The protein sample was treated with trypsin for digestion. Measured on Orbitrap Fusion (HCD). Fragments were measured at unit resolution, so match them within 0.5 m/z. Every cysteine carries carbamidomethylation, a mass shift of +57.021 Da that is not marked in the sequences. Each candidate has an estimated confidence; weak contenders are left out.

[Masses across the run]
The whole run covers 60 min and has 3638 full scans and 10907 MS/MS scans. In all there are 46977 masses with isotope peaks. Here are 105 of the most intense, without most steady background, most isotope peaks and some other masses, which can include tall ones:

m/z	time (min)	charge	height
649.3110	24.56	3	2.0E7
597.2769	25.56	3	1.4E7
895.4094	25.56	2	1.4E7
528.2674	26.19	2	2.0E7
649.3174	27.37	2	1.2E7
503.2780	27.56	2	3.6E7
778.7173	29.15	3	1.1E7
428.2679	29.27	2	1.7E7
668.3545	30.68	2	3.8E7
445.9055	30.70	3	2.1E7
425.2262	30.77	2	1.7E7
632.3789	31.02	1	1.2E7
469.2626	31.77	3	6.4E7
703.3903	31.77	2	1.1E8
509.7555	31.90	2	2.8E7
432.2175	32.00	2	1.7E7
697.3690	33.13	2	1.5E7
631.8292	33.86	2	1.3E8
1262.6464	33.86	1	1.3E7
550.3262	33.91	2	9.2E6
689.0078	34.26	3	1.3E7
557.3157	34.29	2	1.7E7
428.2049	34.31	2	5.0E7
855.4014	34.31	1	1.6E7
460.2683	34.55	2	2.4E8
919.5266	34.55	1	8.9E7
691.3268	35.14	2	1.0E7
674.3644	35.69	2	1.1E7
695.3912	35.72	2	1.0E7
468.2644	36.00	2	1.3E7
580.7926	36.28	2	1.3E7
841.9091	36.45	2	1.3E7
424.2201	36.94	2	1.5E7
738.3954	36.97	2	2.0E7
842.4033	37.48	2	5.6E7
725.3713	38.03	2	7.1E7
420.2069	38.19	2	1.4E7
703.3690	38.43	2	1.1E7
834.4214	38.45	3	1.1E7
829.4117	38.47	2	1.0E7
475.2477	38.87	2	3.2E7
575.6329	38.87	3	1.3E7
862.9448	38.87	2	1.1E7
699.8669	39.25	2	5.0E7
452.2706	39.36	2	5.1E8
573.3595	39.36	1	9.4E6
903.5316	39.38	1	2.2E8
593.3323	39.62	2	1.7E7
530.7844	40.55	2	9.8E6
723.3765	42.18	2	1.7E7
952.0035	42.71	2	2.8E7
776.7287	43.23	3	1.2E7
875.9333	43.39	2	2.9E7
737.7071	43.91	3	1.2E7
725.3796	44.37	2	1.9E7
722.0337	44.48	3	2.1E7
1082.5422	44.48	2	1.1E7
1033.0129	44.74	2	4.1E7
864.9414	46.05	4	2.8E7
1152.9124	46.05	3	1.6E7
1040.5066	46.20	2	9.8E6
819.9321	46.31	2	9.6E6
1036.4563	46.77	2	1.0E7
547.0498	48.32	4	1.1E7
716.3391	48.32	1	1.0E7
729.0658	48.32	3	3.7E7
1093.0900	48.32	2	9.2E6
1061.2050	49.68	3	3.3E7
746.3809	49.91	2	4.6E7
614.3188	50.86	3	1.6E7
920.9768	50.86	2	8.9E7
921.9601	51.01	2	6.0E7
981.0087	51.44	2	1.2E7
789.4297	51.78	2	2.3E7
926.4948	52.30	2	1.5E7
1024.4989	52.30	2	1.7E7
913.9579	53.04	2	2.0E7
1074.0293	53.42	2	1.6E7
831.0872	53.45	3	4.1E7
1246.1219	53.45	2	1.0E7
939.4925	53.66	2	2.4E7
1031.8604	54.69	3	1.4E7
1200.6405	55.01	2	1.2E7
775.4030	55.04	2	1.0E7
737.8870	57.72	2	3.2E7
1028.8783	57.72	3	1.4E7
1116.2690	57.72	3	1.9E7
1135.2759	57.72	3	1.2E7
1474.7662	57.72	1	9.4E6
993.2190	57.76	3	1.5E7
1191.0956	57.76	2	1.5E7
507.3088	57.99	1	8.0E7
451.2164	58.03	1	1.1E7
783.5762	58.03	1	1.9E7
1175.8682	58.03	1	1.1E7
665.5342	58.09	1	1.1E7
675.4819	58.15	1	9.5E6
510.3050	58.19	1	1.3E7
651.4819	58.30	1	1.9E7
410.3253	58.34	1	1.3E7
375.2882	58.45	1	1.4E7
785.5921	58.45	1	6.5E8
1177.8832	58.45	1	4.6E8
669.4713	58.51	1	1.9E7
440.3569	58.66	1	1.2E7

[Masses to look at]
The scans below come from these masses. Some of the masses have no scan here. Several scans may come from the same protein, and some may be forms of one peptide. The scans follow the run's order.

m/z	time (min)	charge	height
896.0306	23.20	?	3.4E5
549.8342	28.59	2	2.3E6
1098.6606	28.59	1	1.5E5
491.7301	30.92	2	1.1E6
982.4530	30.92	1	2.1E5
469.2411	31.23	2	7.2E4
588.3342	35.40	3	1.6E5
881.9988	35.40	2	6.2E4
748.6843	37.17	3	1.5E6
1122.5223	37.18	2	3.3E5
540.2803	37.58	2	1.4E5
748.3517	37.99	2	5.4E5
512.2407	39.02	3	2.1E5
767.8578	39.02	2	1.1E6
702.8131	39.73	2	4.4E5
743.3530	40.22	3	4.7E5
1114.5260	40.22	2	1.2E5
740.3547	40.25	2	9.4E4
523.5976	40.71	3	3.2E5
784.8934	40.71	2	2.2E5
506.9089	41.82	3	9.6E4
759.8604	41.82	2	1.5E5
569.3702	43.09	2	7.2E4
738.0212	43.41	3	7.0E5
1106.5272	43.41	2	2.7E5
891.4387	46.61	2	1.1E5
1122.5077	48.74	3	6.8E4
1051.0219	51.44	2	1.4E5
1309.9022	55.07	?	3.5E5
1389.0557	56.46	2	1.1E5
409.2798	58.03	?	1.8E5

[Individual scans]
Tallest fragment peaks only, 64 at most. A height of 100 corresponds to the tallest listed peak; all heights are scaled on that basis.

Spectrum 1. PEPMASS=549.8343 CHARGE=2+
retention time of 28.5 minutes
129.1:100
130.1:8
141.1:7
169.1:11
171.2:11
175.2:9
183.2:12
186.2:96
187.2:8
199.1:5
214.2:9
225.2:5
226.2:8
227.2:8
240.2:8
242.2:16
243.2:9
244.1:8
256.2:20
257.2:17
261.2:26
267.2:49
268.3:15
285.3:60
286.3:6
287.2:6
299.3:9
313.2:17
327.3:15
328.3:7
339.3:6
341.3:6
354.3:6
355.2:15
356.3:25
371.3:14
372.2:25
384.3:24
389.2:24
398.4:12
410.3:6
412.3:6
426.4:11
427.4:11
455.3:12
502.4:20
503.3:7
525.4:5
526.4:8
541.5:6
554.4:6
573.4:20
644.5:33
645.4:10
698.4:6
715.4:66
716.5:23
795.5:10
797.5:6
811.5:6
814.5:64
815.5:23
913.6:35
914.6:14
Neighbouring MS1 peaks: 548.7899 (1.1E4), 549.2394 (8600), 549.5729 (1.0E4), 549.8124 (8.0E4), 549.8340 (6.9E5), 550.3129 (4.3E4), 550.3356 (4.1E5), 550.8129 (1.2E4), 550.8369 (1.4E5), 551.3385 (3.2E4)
Interpretation: GKVVAAALQNK
Match probability: 0.99
Interpreted peaks:
| m/z | ion |
|---|---|
| 129.1 | y1-H2O |
| 169.1 | b2-NH3 |
| 186.2 | b2 |
| 261.2 | y2 |
| 267.2 | b3-H2O |
| 285.3 | b3 |
| 299.3 | b7++ |
| 356.3 | a4 |
| 371.3 | y3-H2O |
| 372.2 | y3-NH3 |
| 384.3 | b4 |
| 389.2 | y3 |
| 455.3 | b5 |
| 502.4 | y4 |
| 503.3 | y4 isotope |
| 526.4 | b6 |
| 573.4 | y5 |
| 644.5 | y6 |
| 645.4 | y6 isotope |
| 698.4 | y7-NH3 |
| 715.4 | y7 |
| 716.5 | y7 isotope |
| 797.5 | y8-NH3 |
| 814.5 | y8 |
| 815.5 | y8 isotope |
| 913.6 | y9 |
| 914.6 | y9 isotope |

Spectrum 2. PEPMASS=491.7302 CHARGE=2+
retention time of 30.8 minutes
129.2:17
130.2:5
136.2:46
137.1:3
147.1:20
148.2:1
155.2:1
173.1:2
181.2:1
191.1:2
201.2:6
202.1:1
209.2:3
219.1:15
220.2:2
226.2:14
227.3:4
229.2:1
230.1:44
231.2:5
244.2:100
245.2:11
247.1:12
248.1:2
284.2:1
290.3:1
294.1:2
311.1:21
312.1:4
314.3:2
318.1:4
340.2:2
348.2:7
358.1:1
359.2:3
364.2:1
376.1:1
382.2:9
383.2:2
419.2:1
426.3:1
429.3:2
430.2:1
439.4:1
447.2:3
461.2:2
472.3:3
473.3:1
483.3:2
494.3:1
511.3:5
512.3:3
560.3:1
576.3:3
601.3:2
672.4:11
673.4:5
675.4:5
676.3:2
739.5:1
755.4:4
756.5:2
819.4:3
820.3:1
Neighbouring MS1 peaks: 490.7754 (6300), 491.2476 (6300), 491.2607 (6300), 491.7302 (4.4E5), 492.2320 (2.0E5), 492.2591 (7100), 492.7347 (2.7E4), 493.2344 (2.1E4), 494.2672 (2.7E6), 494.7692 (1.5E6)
Interpretation: YM[+15.9949]AEIDPK
Match probability: 0.99
Interpreted peaks:
| m/z | ion |
|---|---|
| 129.2 | y1-H2O |
| 147.1 | y1 |
| 226.2 | y2-H2O |
| 244.2 | y2 |
| 294.1 | b2-NH3 |
| 311.1 | b2 |
| 359.2 | y3 |
| 382.2 | b3 |
| 383.2 | b3 isotope |
| 472.3 | y4 |
| 473.3 | y4 isotope |
| 511.3 | b4 |
| 672.4 | y6 |
| 673.4 | y6 isotope |
| 819.4 | y7 |
| 820.3 | y7 isotope |

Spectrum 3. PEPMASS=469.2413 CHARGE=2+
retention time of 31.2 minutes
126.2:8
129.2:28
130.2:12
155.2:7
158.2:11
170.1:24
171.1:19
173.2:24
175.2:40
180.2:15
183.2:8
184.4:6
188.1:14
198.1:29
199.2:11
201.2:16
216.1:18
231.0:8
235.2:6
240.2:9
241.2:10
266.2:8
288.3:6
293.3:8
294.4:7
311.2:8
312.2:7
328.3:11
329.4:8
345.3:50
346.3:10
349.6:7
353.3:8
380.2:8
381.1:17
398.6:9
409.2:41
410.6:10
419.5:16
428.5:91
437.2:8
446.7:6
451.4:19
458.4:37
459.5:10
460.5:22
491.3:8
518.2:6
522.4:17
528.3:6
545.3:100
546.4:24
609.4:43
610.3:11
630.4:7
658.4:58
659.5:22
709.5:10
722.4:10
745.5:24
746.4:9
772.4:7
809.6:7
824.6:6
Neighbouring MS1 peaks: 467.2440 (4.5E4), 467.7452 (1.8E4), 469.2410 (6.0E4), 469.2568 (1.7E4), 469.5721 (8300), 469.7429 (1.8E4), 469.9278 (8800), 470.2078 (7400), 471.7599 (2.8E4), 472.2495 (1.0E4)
Interpretation: QSLSISM[+15.9949]R
Match probability: 0.99
Interpreted peaks:
| m/z | ion |
|---|---|
| 158.2 | y1-NH3 |
| 175.2 | y1 |
| 188.1 | a2 |
| 198.1 | b2-H2O |
| 216.1 | b2 |
| 311.2 | b3-H2O |
| 409.2 | y3 |
| 460.5 | p-H2O++ |
| 522.4 | y4 |
| 609.4 | y5 |
| 610.3 | y5 isotope |
| 722.4 | y6 |
| 745.5 | b7-H2O |
| 746.4 | b7-H2O isotope |
| 809.6 | y7 |

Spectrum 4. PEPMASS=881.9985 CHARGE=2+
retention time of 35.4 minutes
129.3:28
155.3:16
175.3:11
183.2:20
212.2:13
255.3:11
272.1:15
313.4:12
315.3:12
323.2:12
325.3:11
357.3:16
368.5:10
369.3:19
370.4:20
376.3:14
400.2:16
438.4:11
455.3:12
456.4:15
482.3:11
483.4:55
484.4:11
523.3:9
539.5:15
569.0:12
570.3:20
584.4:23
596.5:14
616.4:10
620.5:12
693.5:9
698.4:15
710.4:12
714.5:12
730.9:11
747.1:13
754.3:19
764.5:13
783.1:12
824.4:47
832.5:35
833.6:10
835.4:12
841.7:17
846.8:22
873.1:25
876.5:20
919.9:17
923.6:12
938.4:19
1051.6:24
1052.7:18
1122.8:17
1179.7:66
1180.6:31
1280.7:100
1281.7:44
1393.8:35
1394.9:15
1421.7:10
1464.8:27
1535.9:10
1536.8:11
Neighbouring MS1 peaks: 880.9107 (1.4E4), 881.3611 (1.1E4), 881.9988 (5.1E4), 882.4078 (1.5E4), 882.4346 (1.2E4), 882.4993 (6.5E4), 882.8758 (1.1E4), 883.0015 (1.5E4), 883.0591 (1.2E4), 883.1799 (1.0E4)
Interpretation: KVAALTGAQVNNLPNPR
Match probability: 0.99
Interpreted peaks:
| m/z | ion |
|---|---|
| 175.3 | y1 |
| 255.3 | y2-NH3 |
| 272.1 | y2 |
| 370.4 | b4 |
| 455.3 | a5 |
| 483.4 | y4 or b5 |
| 584.4 | b6 |
| 596.5 | y5 |
| 710.4 | y6 |
| 824.4 | y7 |
| 873.1 | p-H2O++ |
| 923.6 | y8 |
| 1051.6 | y9 |
| 1052.7 | y9 isotope |
| 1122.8 | y10 |
| 1179.7 | y11 |
| 1180.6 | y11 isotope |
| 1280.7 | y12 |
| 1281.7 | y12 isotope |
| 1393.8 | y13 |
| 1394.9 | y13 isotope |
| 1464.8 | y14 |
| 1535.9 | y15 |
| 1536.8 | y15 isotope |

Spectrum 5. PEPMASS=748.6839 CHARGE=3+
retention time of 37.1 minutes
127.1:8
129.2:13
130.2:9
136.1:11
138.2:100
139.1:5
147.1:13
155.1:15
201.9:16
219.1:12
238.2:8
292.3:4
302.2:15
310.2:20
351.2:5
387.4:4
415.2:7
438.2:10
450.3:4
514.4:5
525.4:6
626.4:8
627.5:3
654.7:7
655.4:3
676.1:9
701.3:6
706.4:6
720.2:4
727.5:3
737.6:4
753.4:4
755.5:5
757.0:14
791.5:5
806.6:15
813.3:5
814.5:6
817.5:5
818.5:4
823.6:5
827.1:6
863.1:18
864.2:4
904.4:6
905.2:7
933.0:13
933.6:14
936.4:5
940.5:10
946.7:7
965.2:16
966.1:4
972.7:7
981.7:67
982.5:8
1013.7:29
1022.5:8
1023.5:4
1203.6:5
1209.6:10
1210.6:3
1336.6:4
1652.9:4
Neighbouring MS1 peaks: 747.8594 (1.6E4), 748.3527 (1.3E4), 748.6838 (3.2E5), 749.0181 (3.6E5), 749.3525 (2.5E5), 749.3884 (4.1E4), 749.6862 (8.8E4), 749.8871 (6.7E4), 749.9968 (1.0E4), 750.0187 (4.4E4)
Interpretation: AM[+15.9949]PGM[+15.9949]LVFRPGDANETSGAYK
Match probability: 0.99
Interpreted peaks:
| m/z | ion |
|---|---|
| 129.2 | y1-H2O |
| 136.1 | immonium Y |
| 147.1 | y1 |
| 219.1 | b2 |
| 310.2 | y2 |
| 438.2 | y4 |
| 525.4 | y5 |
| 626.4 | y6 |
| 627.5 | y6 isotope |
| 676.1 | y19+++ |
| 755.5 | y7 |
| 757.0 | y14++ |
| 806.6 | y15++ |
| 863.1 | y16++ |
| 936.4 | y17++ |
| 940.5 | y9 |
| 965.2 | y18++ |
| 1013.7 | y19++ |
| 1209.6 | y12 |
| 1210.6 | y12 isotope |

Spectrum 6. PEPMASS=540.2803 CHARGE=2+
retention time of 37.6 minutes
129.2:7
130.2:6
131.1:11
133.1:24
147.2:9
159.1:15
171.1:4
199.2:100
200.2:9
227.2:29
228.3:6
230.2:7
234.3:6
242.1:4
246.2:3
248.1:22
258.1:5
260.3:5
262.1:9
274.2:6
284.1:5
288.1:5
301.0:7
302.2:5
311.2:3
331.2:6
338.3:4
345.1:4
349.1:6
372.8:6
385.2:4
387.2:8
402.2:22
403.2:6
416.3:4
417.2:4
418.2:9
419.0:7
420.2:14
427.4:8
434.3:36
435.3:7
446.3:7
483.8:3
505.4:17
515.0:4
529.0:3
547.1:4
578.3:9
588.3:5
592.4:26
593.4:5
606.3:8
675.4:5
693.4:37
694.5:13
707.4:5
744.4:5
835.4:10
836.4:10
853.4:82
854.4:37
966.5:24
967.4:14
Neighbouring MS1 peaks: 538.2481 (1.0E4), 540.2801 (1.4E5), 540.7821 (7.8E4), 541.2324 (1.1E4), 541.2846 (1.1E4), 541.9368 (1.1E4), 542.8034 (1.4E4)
Interpretation: ILCTSAWTK
Match probability: 0.99
Interpreted peaks:
| m/z | ion |
|---|---|
| 147.2 | y1 |
| 159.1 | immonium W |
| 199.2 | a2 |
| 227.2 | b2 |
| 230.2 | y2-H2O |
| 248.1 | y2 |
| 387.2 | b3 |
| 416.3 | y3-H2O |
| 417.2 | y3-NH3 |
| 434.3 | y3 |
| 435.3 | y3 isotope |
| 483.8 | y8++ |
| 505.4 | y4 |
| 592.4 | y5 |
| 593.4 | y5 isotope |
| 675.4 | y6-H2O |
| 693.4 | y6 |
| 694.5 | y6 isotope |
| 835.4 | y7-H2O |
| 853.4 | y7 |
| 854.4 | y7 isotope |
| 966.5 | y8 |
| 967.4 | y8 isotope |

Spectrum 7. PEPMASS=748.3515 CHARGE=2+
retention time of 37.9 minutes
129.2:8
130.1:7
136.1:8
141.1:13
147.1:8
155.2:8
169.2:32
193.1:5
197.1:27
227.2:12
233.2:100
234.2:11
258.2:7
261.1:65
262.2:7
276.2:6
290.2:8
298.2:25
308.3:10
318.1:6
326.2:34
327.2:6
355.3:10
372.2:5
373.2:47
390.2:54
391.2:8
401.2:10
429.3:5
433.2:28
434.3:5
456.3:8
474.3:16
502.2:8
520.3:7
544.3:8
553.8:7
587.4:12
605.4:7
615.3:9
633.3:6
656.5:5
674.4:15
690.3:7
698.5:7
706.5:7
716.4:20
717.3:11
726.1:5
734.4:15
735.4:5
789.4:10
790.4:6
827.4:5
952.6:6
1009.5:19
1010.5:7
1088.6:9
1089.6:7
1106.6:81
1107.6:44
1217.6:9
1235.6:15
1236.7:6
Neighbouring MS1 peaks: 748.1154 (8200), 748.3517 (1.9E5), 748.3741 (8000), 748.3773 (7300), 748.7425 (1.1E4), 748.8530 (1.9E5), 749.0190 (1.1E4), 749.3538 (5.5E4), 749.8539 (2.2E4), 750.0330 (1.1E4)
Interpretation: M[+15.9949]IEPGYDSLTPEK
Match probability: 0.99
Interpreted peaks:
| m/z | ion |
|---|---|
| 129.2 | y1-H2O |
| 136.1 | immonium Y |
| 147.1 | y1 |
| 233.2 | a2 |
| 258.2 | y2-H2O |
| 261.1 | b2 |
| 276.2 | y2 |
| 372.2 | b3-H2O |
| 373.2 | y3 |
| 390.2 | b3 |
| 391.2 | b3 isotope |
| 456.3 | y4-H2O |
| 474.3 | y4 |
| 544.3 | b5 |
| 553.8 | y10++ |
| 587.4 | y5 |
| 656.5 | y6-H2O |
| 674.4 | y6 |
| 690.3 | b6-NH3 |
| 789.4 | y7 |
| 790.4 | y7 isotope |
| 952.6 | y8 |
| 1009.5 | y9 |
| 1010.5 | y9 isotope |
| 1088.6 | y10-H2O |
| 1106.6 | y10 |
| 1107.6 | y10 isotope |
| 1217.6 | y11-H2O |
| 1235.6 | y11 |
| 1236.7 | y11 isotope |

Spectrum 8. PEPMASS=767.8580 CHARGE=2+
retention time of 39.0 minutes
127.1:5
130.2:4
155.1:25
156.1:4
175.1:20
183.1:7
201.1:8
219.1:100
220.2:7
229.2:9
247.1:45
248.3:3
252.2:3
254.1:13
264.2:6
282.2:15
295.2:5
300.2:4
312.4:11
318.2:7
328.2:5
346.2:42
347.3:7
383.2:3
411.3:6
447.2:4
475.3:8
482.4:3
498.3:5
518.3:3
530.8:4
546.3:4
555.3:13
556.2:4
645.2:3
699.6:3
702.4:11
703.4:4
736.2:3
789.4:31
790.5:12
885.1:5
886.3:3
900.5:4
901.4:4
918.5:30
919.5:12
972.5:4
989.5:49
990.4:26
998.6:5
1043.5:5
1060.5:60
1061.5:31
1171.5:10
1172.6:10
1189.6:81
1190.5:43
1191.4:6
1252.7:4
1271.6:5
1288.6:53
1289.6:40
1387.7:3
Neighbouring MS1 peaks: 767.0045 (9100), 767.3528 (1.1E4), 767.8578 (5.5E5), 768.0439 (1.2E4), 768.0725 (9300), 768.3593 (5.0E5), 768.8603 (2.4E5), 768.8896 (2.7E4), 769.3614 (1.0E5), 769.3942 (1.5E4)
Interpretation: M[+15.9949]VVEAAESFGWHR
Match probability: 0.99
Interpreted peaks:
| m/z | ion |
|---|---|
| 175.1 | y1 |
| 219.1 | a2 |
| 229.2 | b2-H2O |
| 247.1 | b2 |
| 295.2 | y2-NH3 |
| 312.4 | y2 |
| 318.2 | a3 |
| 328.2 | b3-H2O |
| 346.2 | b3 |
| 447.2 | a4 |
| 475.3 | b4 |
| 498.3 | y3 |
| 518.3 | a5 |
| 530.8 | y9++ |
| 546.3 | b5 |
| 555.3 | y4 |
| 556.2 | y4 isotope |
| 702.4 | y5 |
| 703.4 | y5 isotope |
| 789.4 | y6 |
| 790.5 | y6 isotope |
| 900.5 | y7-H2O |
| 918.5 | y7 |
| 919.5 | y7 isotope |
| 972.5 | y8-NH3 |
| 989.5 | y8 |
| 990.4 | y8 isotope |
| 1043.5 | y9-NH3 |
| 1060.5 | y9 |
| 1061.5 | y9 isotope |
| 1171.5 | y10-H2O |
| 1172.6 | y10-NH3 |
| 1189.6 | y10 |
| 1190.5 | y10 isotope |
| 1271.6 | y11-NH3 |
| 1288.6 | y11 |
| 1289.6 | y11 isotope |
| 1387.7 | y12 |

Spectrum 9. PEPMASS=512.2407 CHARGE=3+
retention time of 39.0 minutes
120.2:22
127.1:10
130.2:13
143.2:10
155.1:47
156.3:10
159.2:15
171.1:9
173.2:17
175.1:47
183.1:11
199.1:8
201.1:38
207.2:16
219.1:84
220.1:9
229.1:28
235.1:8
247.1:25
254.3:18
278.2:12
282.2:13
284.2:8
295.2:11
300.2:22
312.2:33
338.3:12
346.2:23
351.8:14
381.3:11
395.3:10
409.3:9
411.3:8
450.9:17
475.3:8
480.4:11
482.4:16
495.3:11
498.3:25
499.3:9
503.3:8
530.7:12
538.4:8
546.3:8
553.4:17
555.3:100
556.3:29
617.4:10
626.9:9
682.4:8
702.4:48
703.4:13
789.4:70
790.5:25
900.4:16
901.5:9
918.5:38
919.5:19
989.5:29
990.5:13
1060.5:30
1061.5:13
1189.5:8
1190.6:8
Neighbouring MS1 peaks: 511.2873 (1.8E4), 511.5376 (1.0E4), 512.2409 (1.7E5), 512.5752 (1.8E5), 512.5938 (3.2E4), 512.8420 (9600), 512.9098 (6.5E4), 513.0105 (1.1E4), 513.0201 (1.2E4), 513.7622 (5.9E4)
The same neutral mass as scan 8, in a different charge state and at about the same time. The peaks in common include that scan's y4, y5, y6, y7, y8, y9, y9++ and y10.
Interpretation: M[+15.9949]VVEAAESFGWHR
Match probability: 0.99
Interpreted peaks:
| m/z | ion |
|---|---|
| 120.2 | immonium F |
| 159.2 | immonium W |
| 175.1 | y1 |
| 219.1 | a2 |
| 229.1 | b2-H2O |
| 247.1 | b2 |
| 278.2 | y4++ |
| 300.2 | b6-H2O++ |
| 312.2 | y2 |
| 346.2 | b3 |
| 351.8 | y5++ |
| 395.3 | y6++ |
| 450.9 | y7-H2O++ |
| 475.3 | b4 |
| 495.3 | y8++ |
| 498.3 | y3 |
| 499.3 | y3 isotope |
| 530.7 | y9++ |
| 546.3 | b5 |
| 555.3 | y4 |
| 556.3 | y4 isotope |
| 617.4 | b6 |
| 702.4 | y5 |
| 703.4 | y5 isotope |
| 789.4 | y6 |
| 790.5 | y6 isotope |
| 900.4 | y7-H2O |
| 901.5 | y7-H2O isotope |
| 918.5 | y7 |
| 919.5 | y7 isotope |
| 989.5 | y8 |
| 990.5 | y8 isotope |
| 1060.5 | y9 |
| 1061.5 | y9 isotope |
| 1189.5 | y10 |

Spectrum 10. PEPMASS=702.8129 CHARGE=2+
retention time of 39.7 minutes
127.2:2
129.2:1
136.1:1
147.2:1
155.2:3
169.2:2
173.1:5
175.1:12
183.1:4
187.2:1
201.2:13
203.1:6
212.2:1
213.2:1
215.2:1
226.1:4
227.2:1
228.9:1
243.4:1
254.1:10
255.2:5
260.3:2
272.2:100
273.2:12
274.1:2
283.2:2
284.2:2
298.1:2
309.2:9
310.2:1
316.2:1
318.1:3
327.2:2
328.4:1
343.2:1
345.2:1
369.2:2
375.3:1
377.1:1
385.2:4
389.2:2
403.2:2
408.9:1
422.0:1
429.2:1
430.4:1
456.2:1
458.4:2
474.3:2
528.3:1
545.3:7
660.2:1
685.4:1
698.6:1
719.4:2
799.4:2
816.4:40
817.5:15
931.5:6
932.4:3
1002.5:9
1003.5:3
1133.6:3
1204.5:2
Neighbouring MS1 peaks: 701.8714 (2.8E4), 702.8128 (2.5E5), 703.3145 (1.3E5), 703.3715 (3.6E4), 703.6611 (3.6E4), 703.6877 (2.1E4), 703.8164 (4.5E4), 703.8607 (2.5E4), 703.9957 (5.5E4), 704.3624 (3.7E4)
Interpretation: EAAMADPANFDPR
Match probability: 0.99
Interpreted peaks:
| m/z | ion |
|---|---|
| 173.1 | a2 |
| 175.1 | y1 |
| 183.1 | b2-H2O |
| 201.2 | b2 |
| 254.1 | b3-H2O |
| 272.2 | y2 or b3 |
| 385.2 | b4-H2O |
| 403.2 | b4 |
| 719.4 | y6 |
| 816.4 | y7 |
| 817.5 | y7 isotope |
| 931.5 | y8 |
| 932.4 | y8 isotope |
| 1002.5 | y9 |
| 1003.5 | y9 isotope |

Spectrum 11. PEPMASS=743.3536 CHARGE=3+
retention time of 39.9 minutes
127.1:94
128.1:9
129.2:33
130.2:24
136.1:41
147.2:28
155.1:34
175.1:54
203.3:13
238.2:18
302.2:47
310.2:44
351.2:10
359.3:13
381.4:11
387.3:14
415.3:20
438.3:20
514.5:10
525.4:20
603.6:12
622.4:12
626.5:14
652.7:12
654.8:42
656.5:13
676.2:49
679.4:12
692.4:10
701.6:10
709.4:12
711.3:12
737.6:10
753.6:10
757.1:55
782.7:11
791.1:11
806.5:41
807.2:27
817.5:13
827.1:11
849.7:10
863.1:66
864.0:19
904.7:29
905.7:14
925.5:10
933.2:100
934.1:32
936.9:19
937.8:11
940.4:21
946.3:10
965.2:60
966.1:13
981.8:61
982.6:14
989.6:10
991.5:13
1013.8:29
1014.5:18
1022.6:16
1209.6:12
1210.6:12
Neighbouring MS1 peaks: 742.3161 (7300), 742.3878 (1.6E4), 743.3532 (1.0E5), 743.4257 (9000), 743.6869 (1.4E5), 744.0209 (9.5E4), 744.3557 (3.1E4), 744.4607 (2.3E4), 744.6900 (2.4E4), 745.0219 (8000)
Relative to scan 5, this peptide measures about 15.99 Da lighter. The peaks in common include scan 5's y9, y12, y14++, y15++, y16++, y18++, y19++ and y19+++.
Interpretation: AMPGM[+15.9949]LVFRPGDANETSGAYK
Match probability: 0.98
Interpreted peaks:
| m/z | ion |
|---|---|
| 129.2 | y1-H2O |
| 136.1 | immonium Y |
| 147.2 | y1 |
| 175.1 | a2 |
| 310.2 | y2 |
| 381.4 | y3 |
| 438.3 | y4 |
| 525.4 | y5 |
| 626.5 | y6 |
| 676.2 | y19+++ |
| 757.1 | y14++ |
| 806.5 | y15++ |
| 863.1 | y16++ |
| 940.4 | y9 |
| 965.2 | y18++ |
| 991.5 | a9 |
| 1013.8 | y19++ |
| 1209.6 | y12 |

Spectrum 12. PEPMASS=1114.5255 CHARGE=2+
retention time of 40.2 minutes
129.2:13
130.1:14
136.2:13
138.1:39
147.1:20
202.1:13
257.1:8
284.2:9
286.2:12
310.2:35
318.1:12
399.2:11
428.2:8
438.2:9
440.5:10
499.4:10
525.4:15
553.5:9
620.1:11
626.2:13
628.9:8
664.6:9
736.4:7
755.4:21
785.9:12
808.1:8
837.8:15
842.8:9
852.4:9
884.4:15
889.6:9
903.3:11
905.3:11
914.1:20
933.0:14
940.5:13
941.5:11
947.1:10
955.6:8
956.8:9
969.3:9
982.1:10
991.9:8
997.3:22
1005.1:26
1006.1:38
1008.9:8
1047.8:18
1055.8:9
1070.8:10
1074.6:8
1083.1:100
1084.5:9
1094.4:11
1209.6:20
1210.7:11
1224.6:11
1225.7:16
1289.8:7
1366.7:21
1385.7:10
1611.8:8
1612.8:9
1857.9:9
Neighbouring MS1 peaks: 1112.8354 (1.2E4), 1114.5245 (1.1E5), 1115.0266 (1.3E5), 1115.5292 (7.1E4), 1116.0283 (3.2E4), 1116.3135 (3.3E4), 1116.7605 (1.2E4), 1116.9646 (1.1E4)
Same neutral mass as scan 11, in a different charge state and at about the same time. A modification may sit on another residue here, which would move the fragments between the two sites. The peaks in common include scan 11's y1, y2, y4, y5, y6, y9 and y12.
Interpretation: AM[+15.9949]PGMLVFRPGDANETSGAYK
Match probability: 0.90
Other possibilities: AMPGM[+15.9949]LVFRPGDANETSGAYK (0.10)
Interpreted peaks, taking the likeliest candidate:
| m/z | ion |
|---|---|
| 129.2 | y1-H2O |
| 130.1 | y1-NH3 |
| 136.2 | immonium Y |
| 147.1 | y1 |
| 310.2 | y2 |
| 438.2 | y4 |
| 525.4 | y5 |
| 626.2 | y6 |
| 755.4 | y7 |
| 852.4 | y8-NH3 or b16++ |
| 940.5 | y9 |
| 1055.8 | y10 |
| 1209.6 | y12 |
| 1210.7 | y12 isotope |
| 1611.8 | y15 |
| 1612.8 | y15 isotope |

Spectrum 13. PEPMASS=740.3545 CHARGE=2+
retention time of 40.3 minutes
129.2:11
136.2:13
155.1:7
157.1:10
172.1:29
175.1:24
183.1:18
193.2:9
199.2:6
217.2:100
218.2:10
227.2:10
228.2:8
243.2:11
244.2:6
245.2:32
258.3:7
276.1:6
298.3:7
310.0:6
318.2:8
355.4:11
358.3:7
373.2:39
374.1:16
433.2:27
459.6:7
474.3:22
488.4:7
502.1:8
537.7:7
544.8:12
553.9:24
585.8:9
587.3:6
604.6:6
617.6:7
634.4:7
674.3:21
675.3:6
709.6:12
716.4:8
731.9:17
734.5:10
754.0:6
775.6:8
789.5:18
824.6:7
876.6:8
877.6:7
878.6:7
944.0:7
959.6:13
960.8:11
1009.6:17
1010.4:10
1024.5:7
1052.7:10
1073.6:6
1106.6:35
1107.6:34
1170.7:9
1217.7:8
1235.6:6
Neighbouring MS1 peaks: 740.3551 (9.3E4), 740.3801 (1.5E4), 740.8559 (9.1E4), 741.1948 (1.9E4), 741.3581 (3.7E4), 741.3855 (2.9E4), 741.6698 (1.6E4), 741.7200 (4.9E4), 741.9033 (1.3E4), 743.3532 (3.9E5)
Compared with scan 7, this peptide measures about 15.99 Da lighter. Shared peaks include that scan's y3, y4, y5, y7, y9, y10, y10++ and y11. Shifted by that mass: that scan's b2 to 245.2.
Interpretation: MIEPGYDSLTPEK
Match probability: 0.99
Interpreted peaks:
| m/z | ion |
|---|---|
| 129.2 | y1-H2O |
| 136.2 | immonium Y |
| 217.2 | a2 |
| 227.2 | b2-H2O |
| 245.2 | b2 |
| 258.3 | y2-H2O |
| 276.1 | y2 |
| 373.2 | y3 |
| 474.3 | y4 |
| 553.9 | y10++ |
| 587.3 | y5 |
| 674.3 | y6 or b6-NH3 |
| 789.5 | y7 |
| 1009.6 | y9 |
| 1010.4 | y9 isotope |
| 1106.6 | y10 |
| 1217.7 | y11-H2O |
| 1235.6 | y11 |

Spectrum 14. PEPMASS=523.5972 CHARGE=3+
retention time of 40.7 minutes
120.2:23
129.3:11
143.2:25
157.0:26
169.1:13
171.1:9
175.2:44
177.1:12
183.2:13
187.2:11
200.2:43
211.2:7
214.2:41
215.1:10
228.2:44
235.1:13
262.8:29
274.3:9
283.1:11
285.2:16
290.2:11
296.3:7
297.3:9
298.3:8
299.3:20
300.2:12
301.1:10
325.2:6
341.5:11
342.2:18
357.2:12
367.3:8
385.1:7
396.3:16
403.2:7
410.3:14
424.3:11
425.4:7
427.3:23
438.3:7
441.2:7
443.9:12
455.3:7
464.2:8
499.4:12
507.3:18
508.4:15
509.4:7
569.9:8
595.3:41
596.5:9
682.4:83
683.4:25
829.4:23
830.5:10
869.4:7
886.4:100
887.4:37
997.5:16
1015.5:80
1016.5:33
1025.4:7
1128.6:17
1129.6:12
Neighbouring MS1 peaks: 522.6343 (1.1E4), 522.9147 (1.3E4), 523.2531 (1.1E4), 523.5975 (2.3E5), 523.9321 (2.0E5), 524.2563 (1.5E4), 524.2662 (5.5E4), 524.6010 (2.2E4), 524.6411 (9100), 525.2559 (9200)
Interpretation: VGGLNLEGFASPHDR
Match probability: 0.98
Interpreted peaks:
| m/z | ion |
|---|---|
| 120.2 | immonium F |
| 157.0 | b2 |
| 175.2 | y1 |
| 214.2 | b3 |
| 262.8 | y4++ |
| 290.2 | y2 |
| 296.3 | y8+++ |
| 299.3 | a4 |
| 342.2 | b7++ |
| 424.3 | b5-NH3 |
| 427.3 | y3 |
| 441.2 | b5 |
| 443.9 | y8++ |
| 499.4 | y9-H2O++ |
| 507.3 | y4-NH3 |
| 682.4 | y6 |
| 829.4 | y7 |
| 830.5 | y7 isotope |
| 886.4 | y8 |
| 887.4 | y8 isotope |
| 997.5 | y9-H2O |
| 1015.5 | y9 |
| 1016.5 | y9 isotope |
| 1128.6 | y10 |
| 1129.6 | y10 isotope |

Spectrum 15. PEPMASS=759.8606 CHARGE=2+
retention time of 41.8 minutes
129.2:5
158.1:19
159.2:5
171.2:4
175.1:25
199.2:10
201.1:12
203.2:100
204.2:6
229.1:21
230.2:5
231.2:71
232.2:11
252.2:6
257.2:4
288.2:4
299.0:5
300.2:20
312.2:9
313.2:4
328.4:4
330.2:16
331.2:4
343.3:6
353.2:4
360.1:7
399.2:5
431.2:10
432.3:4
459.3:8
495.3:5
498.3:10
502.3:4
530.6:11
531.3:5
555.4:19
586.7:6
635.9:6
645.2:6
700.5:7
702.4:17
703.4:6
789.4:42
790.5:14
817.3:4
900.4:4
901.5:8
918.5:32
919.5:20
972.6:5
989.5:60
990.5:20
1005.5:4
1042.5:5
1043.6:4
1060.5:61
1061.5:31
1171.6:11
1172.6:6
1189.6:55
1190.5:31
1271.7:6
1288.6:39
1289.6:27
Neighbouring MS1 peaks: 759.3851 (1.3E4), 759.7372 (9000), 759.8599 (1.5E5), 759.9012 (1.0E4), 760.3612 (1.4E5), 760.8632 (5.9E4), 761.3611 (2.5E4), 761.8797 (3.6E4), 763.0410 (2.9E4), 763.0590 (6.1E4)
Relative to scan 9, the neutral mass is about 15.99 Da lighter. The peaks in common include scan 9's y4, y5, y6, y7, y8, y8++, y9 and y10. Shifted by that mass: scan 9's b2 to 231.2, b3 to 330.2, b4 to 459.3.
Interpretation: MVVEAAESFGWHR
Match probability: 0.99
Interpreted peaks:
| m/z | ion |
|---|---|
| 158.1 | y1-NH3 |
| 159.2 | immonium W |
| 175.1 | y1 |
| 203.2 | a2 |
| 231.2 | b2 |
| 312.2 | y2 or b3-H2O |
| 330.2 | b3 |
| 431.2 | a4 |
| 459.3 | b4 |
| 495.3 | y8++ |
| 498.3 | y3 |
| 502.3 | a5 |
| 555.4 | y4 |
| 635.9 | y11-H2O++ |
| 702.4 | y5 |
| 703.4 | y5 isotope |
| 789.4 | y6 |
| 790.5 | y6 isotope |
| 900.4 | y7-H2O |
| 901.5 | y7-NH3 |
| 918.5 | y7 |
| 919.5 | y7 isotope |
| 989.5 | y8 |
| 990.5 | y8 isotope |
| 1042.5 | y9-H2O |
| 1060.5 | y9 |
| 1061.5 | y9 isotope |
| 1171.6 | y10-H2O |
| 1189.6 | y10 |
| 1190.5 | y10 isotope |
| 1271.7 | y11-NH3 |
| 1288.6 | y11 |
| 1289.6 | y11 isotope |

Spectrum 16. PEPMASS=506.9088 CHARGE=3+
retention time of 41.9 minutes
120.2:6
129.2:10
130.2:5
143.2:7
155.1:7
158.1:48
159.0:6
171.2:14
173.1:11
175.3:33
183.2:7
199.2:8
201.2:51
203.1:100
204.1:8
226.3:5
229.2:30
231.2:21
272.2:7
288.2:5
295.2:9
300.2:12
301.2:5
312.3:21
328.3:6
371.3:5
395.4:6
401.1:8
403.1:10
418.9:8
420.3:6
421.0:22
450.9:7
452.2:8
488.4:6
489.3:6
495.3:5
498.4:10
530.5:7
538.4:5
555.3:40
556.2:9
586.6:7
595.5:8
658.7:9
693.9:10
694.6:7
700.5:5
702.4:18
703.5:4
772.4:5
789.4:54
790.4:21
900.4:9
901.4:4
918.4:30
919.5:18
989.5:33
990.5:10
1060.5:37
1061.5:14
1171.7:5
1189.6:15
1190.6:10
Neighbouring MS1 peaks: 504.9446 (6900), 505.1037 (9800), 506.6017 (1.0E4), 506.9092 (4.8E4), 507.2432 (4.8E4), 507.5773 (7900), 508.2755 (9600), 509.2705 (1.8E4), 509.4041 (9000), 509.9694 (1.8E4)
Same neutral mass as scan 15, at another charge and at about the same time. The peaks in common include scan 15's y4, y5, y6, y7, y8, y8++, y9 and y10.
Interpretation: MVVEAAESFGWHR
Match probability: 0.99
Interpreted peaks:
| m/z | ion |
|---|---|
| 120.2 | immonium F |
| 158.1 | y1-NH3 |
| 175.3 | y1 |
| 203.1 | a2 |
| 231.2 | b2 |
| 295.2 | y2-NH3 |
| 312.3 | y2 |
| 395.4 | y6++ |
| 495.3 | y8++ |
| 498.4 | y3 |
| 555.3 | y4 |
| 556.2 | y4 isotope |
| 702.4 | y5 |
| 703.5 | y5 isotope |
| 772.4 | y6-NH3 |
| 789.4 | y6 |
| 790.4 | y6 isotope |
| 900.4 | y7-H2O |
| 918.4 | y7 |
| 919.5 | y7 isotope |
| 989.5 | y8 |
| 990.5 | y8 isotope |
| 1060.5 | y9 |
| 1061.5 | y9 isotope |
| 1189.6 | y10 |
| 1190.6 | y10 isotope |

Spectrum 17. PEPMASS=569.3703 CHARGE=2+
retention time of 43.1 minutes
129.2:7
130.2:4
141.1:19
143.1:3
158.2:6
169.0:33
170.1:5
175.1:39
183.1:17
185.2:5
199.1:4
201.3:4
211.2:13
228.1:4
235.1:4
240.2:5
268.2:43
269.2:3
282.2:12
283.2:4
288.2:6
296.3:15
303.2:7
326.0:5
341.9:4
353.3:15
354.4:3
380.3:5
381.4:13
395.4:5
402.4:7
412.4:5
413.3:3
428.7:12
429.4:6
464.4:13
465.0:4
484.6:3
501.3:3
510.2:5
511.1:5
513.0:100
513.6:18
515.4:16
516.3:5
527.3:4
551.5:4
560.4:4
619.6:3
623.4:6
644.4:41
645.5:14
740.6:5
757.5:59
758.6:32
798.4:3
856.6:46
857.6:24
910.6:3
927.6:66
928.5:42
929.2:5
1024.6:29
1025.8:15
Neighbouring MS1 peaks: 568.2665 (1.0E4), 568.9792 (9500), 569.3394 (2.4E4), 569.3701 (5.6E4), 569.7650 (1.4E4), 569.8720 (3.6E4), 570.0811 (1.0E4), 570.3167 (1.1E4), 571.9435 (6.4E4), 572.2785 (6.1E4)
Interpretation: IPAVLELVKR
Match probability: 0.99
Interpreted peaks:
| m/z | ion |
|---|---|
| 158.2 | y1-NH3 |
| 175.1 | y1 |
| 183.1 | a2 |
| 211.2 | b2 |
| 282.2 | b3 |
| 303.2 | y2 |
| 353.3 | a4 |
| 381.4 | b4 |
| 402.4 | y3 |
| 428.7 | y7++ |
| 464.4 | y8++ |
| 513.0 | y9++ |
| 515.4 | y4 |
| 516.3 | y4 isotope |
| 560.4 | p-H2O++ |
| 623.4 | b6 |
| 644.4 | y5 |
| 645.5 | y5 isotope |
| 740.6 | y6-NH3 |
| 757.5 | y6 |
| 758.6 | y6 isotope |
| 856.6 | y7 |
| 857.6 | y7 isotope |
| 910.6 | y8-NH3 |
| 927.6 | y8 |
| 928.5 | y8 isotope |
| 1024.6 | y9 |
| 1025.8 | y9 isotope |

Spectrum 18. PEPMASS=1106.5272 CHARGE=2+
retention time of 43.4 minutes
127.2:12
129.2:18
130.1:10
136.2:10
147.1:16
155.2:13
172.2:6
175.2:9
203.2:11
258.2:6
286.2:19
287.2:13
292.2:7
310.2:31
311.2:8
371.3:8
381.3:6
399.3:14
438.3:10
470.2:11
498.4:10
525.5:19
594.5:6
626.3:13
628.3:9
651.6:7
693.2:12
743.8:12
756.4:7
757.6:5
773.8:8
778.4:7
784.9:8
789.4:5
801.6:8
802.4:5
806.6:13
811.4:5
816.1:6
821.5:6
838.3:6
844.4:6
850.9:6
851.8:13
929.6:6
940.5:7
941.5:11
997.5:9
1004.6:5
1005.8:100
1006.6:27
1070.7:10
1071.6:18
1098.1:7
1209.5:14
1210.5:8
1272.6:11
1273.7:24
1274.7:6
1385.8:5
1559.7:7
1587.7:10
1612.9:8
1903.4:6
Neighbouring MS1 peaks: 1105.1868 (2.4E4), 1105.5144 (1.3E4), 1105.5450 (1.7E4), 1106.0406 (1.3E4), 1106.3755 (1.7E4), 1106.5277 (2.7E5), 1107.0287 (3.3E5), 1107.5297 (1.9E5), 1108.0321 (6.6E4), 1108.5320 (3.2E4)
Against scan 12, the neutral mass is about 16.00 Da lighter. Shared peaks include that scan's y1, y2, y4, y5, y6, y9 and y12.
Interpretation: AMPGMLVFRPGDANETSGAYK
Match probability: 0.99
Interpreted peaks:
| m/z | ion |
|---|---|
| 129.2 | y1-H2O |
| 136.2 | immonium Y |
| 147.1 | y1 |
| 175.2 | a2 |
| 203.2 | b2 |
| 292.2 | y2-H2O |
| 310.2 | y2 |
| 381.3 | y3 |
| 438.3 | y4 |
| 470.2 | b5-H2O |
| 525.5 | y5 |
| 626.3 | y6 |
| 806.6 | y15++ |
| 844.4 | b16++ |
| 940.5 | y9 |
| 1005.8 | y19++ |
| 1209.5 | y12 |
| 1210.5 | y12 isotope |
| 1272.6 | b12 |

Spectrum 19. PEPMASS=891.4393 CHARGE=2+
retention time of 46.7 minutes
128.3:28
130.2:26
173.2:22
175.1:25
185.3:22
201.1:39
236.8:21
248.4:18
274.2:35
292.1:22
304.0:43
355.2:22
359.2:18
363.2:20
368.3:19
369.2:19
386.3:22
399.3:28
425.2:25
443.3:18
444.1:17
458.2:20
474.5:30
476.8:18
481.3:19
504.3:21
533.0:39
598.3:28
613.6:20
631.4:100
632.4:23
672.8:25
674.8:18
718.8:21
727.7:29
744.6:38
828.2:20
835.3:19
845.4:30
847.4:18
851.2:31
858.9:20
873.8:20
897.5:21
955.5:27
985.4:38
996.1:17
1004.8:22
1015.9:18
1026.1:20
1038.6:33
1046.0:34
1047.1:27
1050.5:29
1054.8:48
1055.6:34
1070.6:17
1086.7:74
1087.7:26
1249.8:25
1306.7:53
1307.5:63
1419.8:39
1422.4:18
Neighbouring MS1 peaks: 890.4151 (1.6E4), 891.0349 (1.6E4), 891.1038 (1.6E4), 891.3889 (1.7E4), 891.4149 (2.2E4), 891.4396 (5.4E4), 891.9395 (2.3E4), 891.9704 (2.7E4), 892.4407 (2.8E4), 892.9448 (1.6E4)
Interpretation: GM[+15.9949]SALGYTLQLPTEER
Match probability: 0.99
Interpreted peaks:
| m/z | ion |
|---|---|
| 175.1 | y1 |
| 274.2 | b3-H2O |
| 292.1 | b3 |
| 304.0 | y2 |
| 363.2 | b4 |
| 458.2 | b5-H2O |
| 533.0 | b6 |
| 631.4 | y5 |
| 632.4 | y5 isotope |
| 744.6 | y6 |
| 985.4 | y8 |
| 1038.6 | b10 |
| 1086.7 | y9 |
| 1087.7 | y9 isotope |
| 1249.8 | y10 |
| 1306.7 | y11 |
| 1419.8 | y12 |

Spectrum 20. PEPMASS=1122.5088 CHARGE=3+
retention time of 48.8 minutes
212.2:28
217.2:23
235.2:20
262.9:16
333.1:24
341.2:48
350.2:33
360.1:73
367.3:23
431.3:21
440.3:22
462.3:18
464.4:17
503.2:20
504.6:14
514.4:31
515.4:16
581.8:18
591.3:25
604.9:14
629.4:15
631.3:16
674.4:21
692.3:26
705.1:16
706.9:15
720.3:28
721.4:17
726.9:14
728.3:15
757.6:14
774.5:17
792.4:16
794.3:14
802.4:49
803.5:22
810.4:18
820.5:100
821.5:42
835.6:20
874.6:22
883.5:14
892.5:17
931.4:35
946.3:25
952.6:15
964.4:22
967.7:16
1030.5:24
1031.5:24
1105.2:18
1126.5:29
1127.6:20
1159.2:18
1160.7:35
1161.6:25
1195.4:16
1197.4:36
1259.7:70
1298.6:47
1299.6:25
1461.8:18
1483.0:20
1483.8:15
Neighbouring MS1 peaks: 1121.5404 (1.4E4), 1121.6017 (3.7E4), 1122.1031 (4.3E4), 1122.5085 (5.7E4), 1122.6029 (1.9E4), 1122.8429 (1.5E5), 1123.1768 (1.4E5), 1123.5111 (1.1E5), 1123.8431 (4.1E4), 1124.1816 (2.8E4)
Interpretation: ATPHDLGAPNERPFDATNYTAYQDCNLWK
Match probability: 0.90
Interpreted peaks:
| m/z | ion |
|---|---|
| 333.1 | y2 |
| 674.4 | b7-H2O |
| 692.3 | b7 |
| 720.3 | y5 |
| 721.4 | y5 isotope |
| 874.6 | y14++ |
| 1126.5 | y8 |
| 1127.6 | y8 isotope |
| 1197.4 | y9 |
| 1259.7 | b12 |
| 1298.6 | y10 |
| 1299.6 | y10 isotope |
| 1461.8 | y11 |

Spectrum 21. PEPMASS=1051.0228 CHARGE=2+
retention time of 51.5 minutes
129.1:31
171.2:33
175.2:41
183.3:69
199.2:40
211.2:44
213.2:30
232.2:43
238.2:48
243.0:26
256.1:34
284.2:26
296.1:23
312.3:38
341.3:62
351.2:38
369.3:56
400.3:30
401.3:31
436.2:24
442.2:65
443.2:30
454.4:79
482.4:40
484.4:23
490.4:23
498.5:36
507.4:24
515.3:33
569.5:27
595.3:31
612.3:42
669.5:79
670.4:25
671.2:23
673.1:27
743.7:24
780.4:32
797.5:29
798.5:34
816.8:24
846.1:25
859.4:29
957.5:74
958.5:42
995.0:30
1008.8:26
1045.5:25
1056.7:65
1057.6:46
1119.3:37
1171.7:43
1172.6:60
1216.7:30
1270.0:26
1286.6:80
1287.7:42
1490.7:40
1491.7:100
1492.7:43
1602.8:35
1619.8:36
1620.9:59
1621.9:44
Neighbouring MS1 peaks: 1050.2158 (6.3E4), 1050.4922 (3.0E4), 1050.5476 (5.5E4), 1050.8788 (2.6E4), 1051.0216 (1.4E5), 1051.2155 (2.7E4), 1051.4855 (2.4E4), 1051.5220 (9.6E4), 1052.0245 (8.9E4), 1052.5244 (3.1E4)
Interpretation: LPTGIEGFDDVCQGGLPIGR
Match probability: 0.99
Interpreted peaks:
| m/z | ion |
|---|---|
| 175.2 | y1 |
| 183.3 | a2 |
| 211.2 | b2 |
| 232.2 | y2 |
| 284.2 | a3 |
| 312.3 | b3 |
| 341.3 | a4 |
| 351.2 | b4-H2O |
| 369.3 | b4 |
| 442.2 | y4 |
| 482.4 | b5 |
| 612.3 | y6 |
| 669.5 | y7 |
| 670.4 | y7 isotope |
| 797.5 | y8 or b8-H2O |
| 957.5 | y9 |
| 958.5 | y9 isotope |
| 1045.5 | b10 |
| 1056.7 | y10 |
| 1057.6 | y10 isotope |
| 1171.7 | y11 |
| 1286.6 | y12 |
| 1287.7 | y12 isotope |
| 1490.7 | y14 |
| 1619.8 | y15 |

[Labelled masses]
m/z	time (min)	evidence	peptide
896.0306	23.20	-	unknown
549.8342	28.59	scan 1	GKVVAAALQNK
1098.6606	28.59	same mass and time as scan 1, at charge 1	GKVVAAALQNK
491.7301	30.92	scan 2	YM[+15.9949]AEIDPK
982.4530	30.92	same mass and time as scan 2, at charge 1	YM[+15.9949]AEIDPK
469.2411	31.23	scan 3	QSLSISM[+15.9949]R
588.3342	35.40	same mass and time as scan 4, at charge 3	KVAALTGAQVNNLPNPR
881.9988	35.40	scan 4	KVAALTGAQVNNLPNPR
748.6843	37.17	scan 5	AM[+15.9949]PGM[+15.9949]LVFRPGDANETSGAYK
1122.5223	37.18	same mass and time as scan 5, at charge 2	AM[+15.9949]PGM[+15.9949]LVFRPGDANETSGAYK
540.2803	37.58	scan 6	ILCTSAWTK
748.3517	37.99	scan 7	M[+15.9949]IEPGYDSLTPEK
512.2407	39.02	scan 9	M[+15.9949]VVEAAESFGWHR
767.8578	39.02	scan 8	M[+15.9949]VVEAAESFGWHR
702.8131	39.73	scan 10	EAAMADPANFDPR
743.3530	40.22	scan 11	AMPGM[+15.9949]LVFRPGDANETSGAYK
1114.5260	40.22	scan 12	AM[+15.9949]PGMLVFRPGDANETSGAYK (site uncertain)
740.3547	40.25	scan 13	MIEPGYDSLTPEK
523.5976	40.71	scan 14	VGGLNLEGFASPHDR
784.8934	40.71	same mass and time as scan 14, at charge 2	VGGLNLEGFASPHDR
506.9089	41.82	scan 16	MVVEAAESFGWHR
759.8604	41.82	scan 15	MVVEAAESFGWHR
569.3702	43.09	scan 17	IPAVLELVKR
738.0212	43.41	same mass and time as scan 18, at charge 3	AMPGMLVFRPGDANETSGAYK
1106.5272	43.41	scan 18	AMPGMLVFRPGDANETSGAYK
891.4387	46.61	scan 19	GM[+15.9949]SALGYTLQLPTEER
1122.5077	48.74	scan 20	ATPHDLGAPNERPFDATNYTAYQDCNLWK
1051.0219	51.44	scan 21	LPTGIEGFDDVCQGGLPIGR
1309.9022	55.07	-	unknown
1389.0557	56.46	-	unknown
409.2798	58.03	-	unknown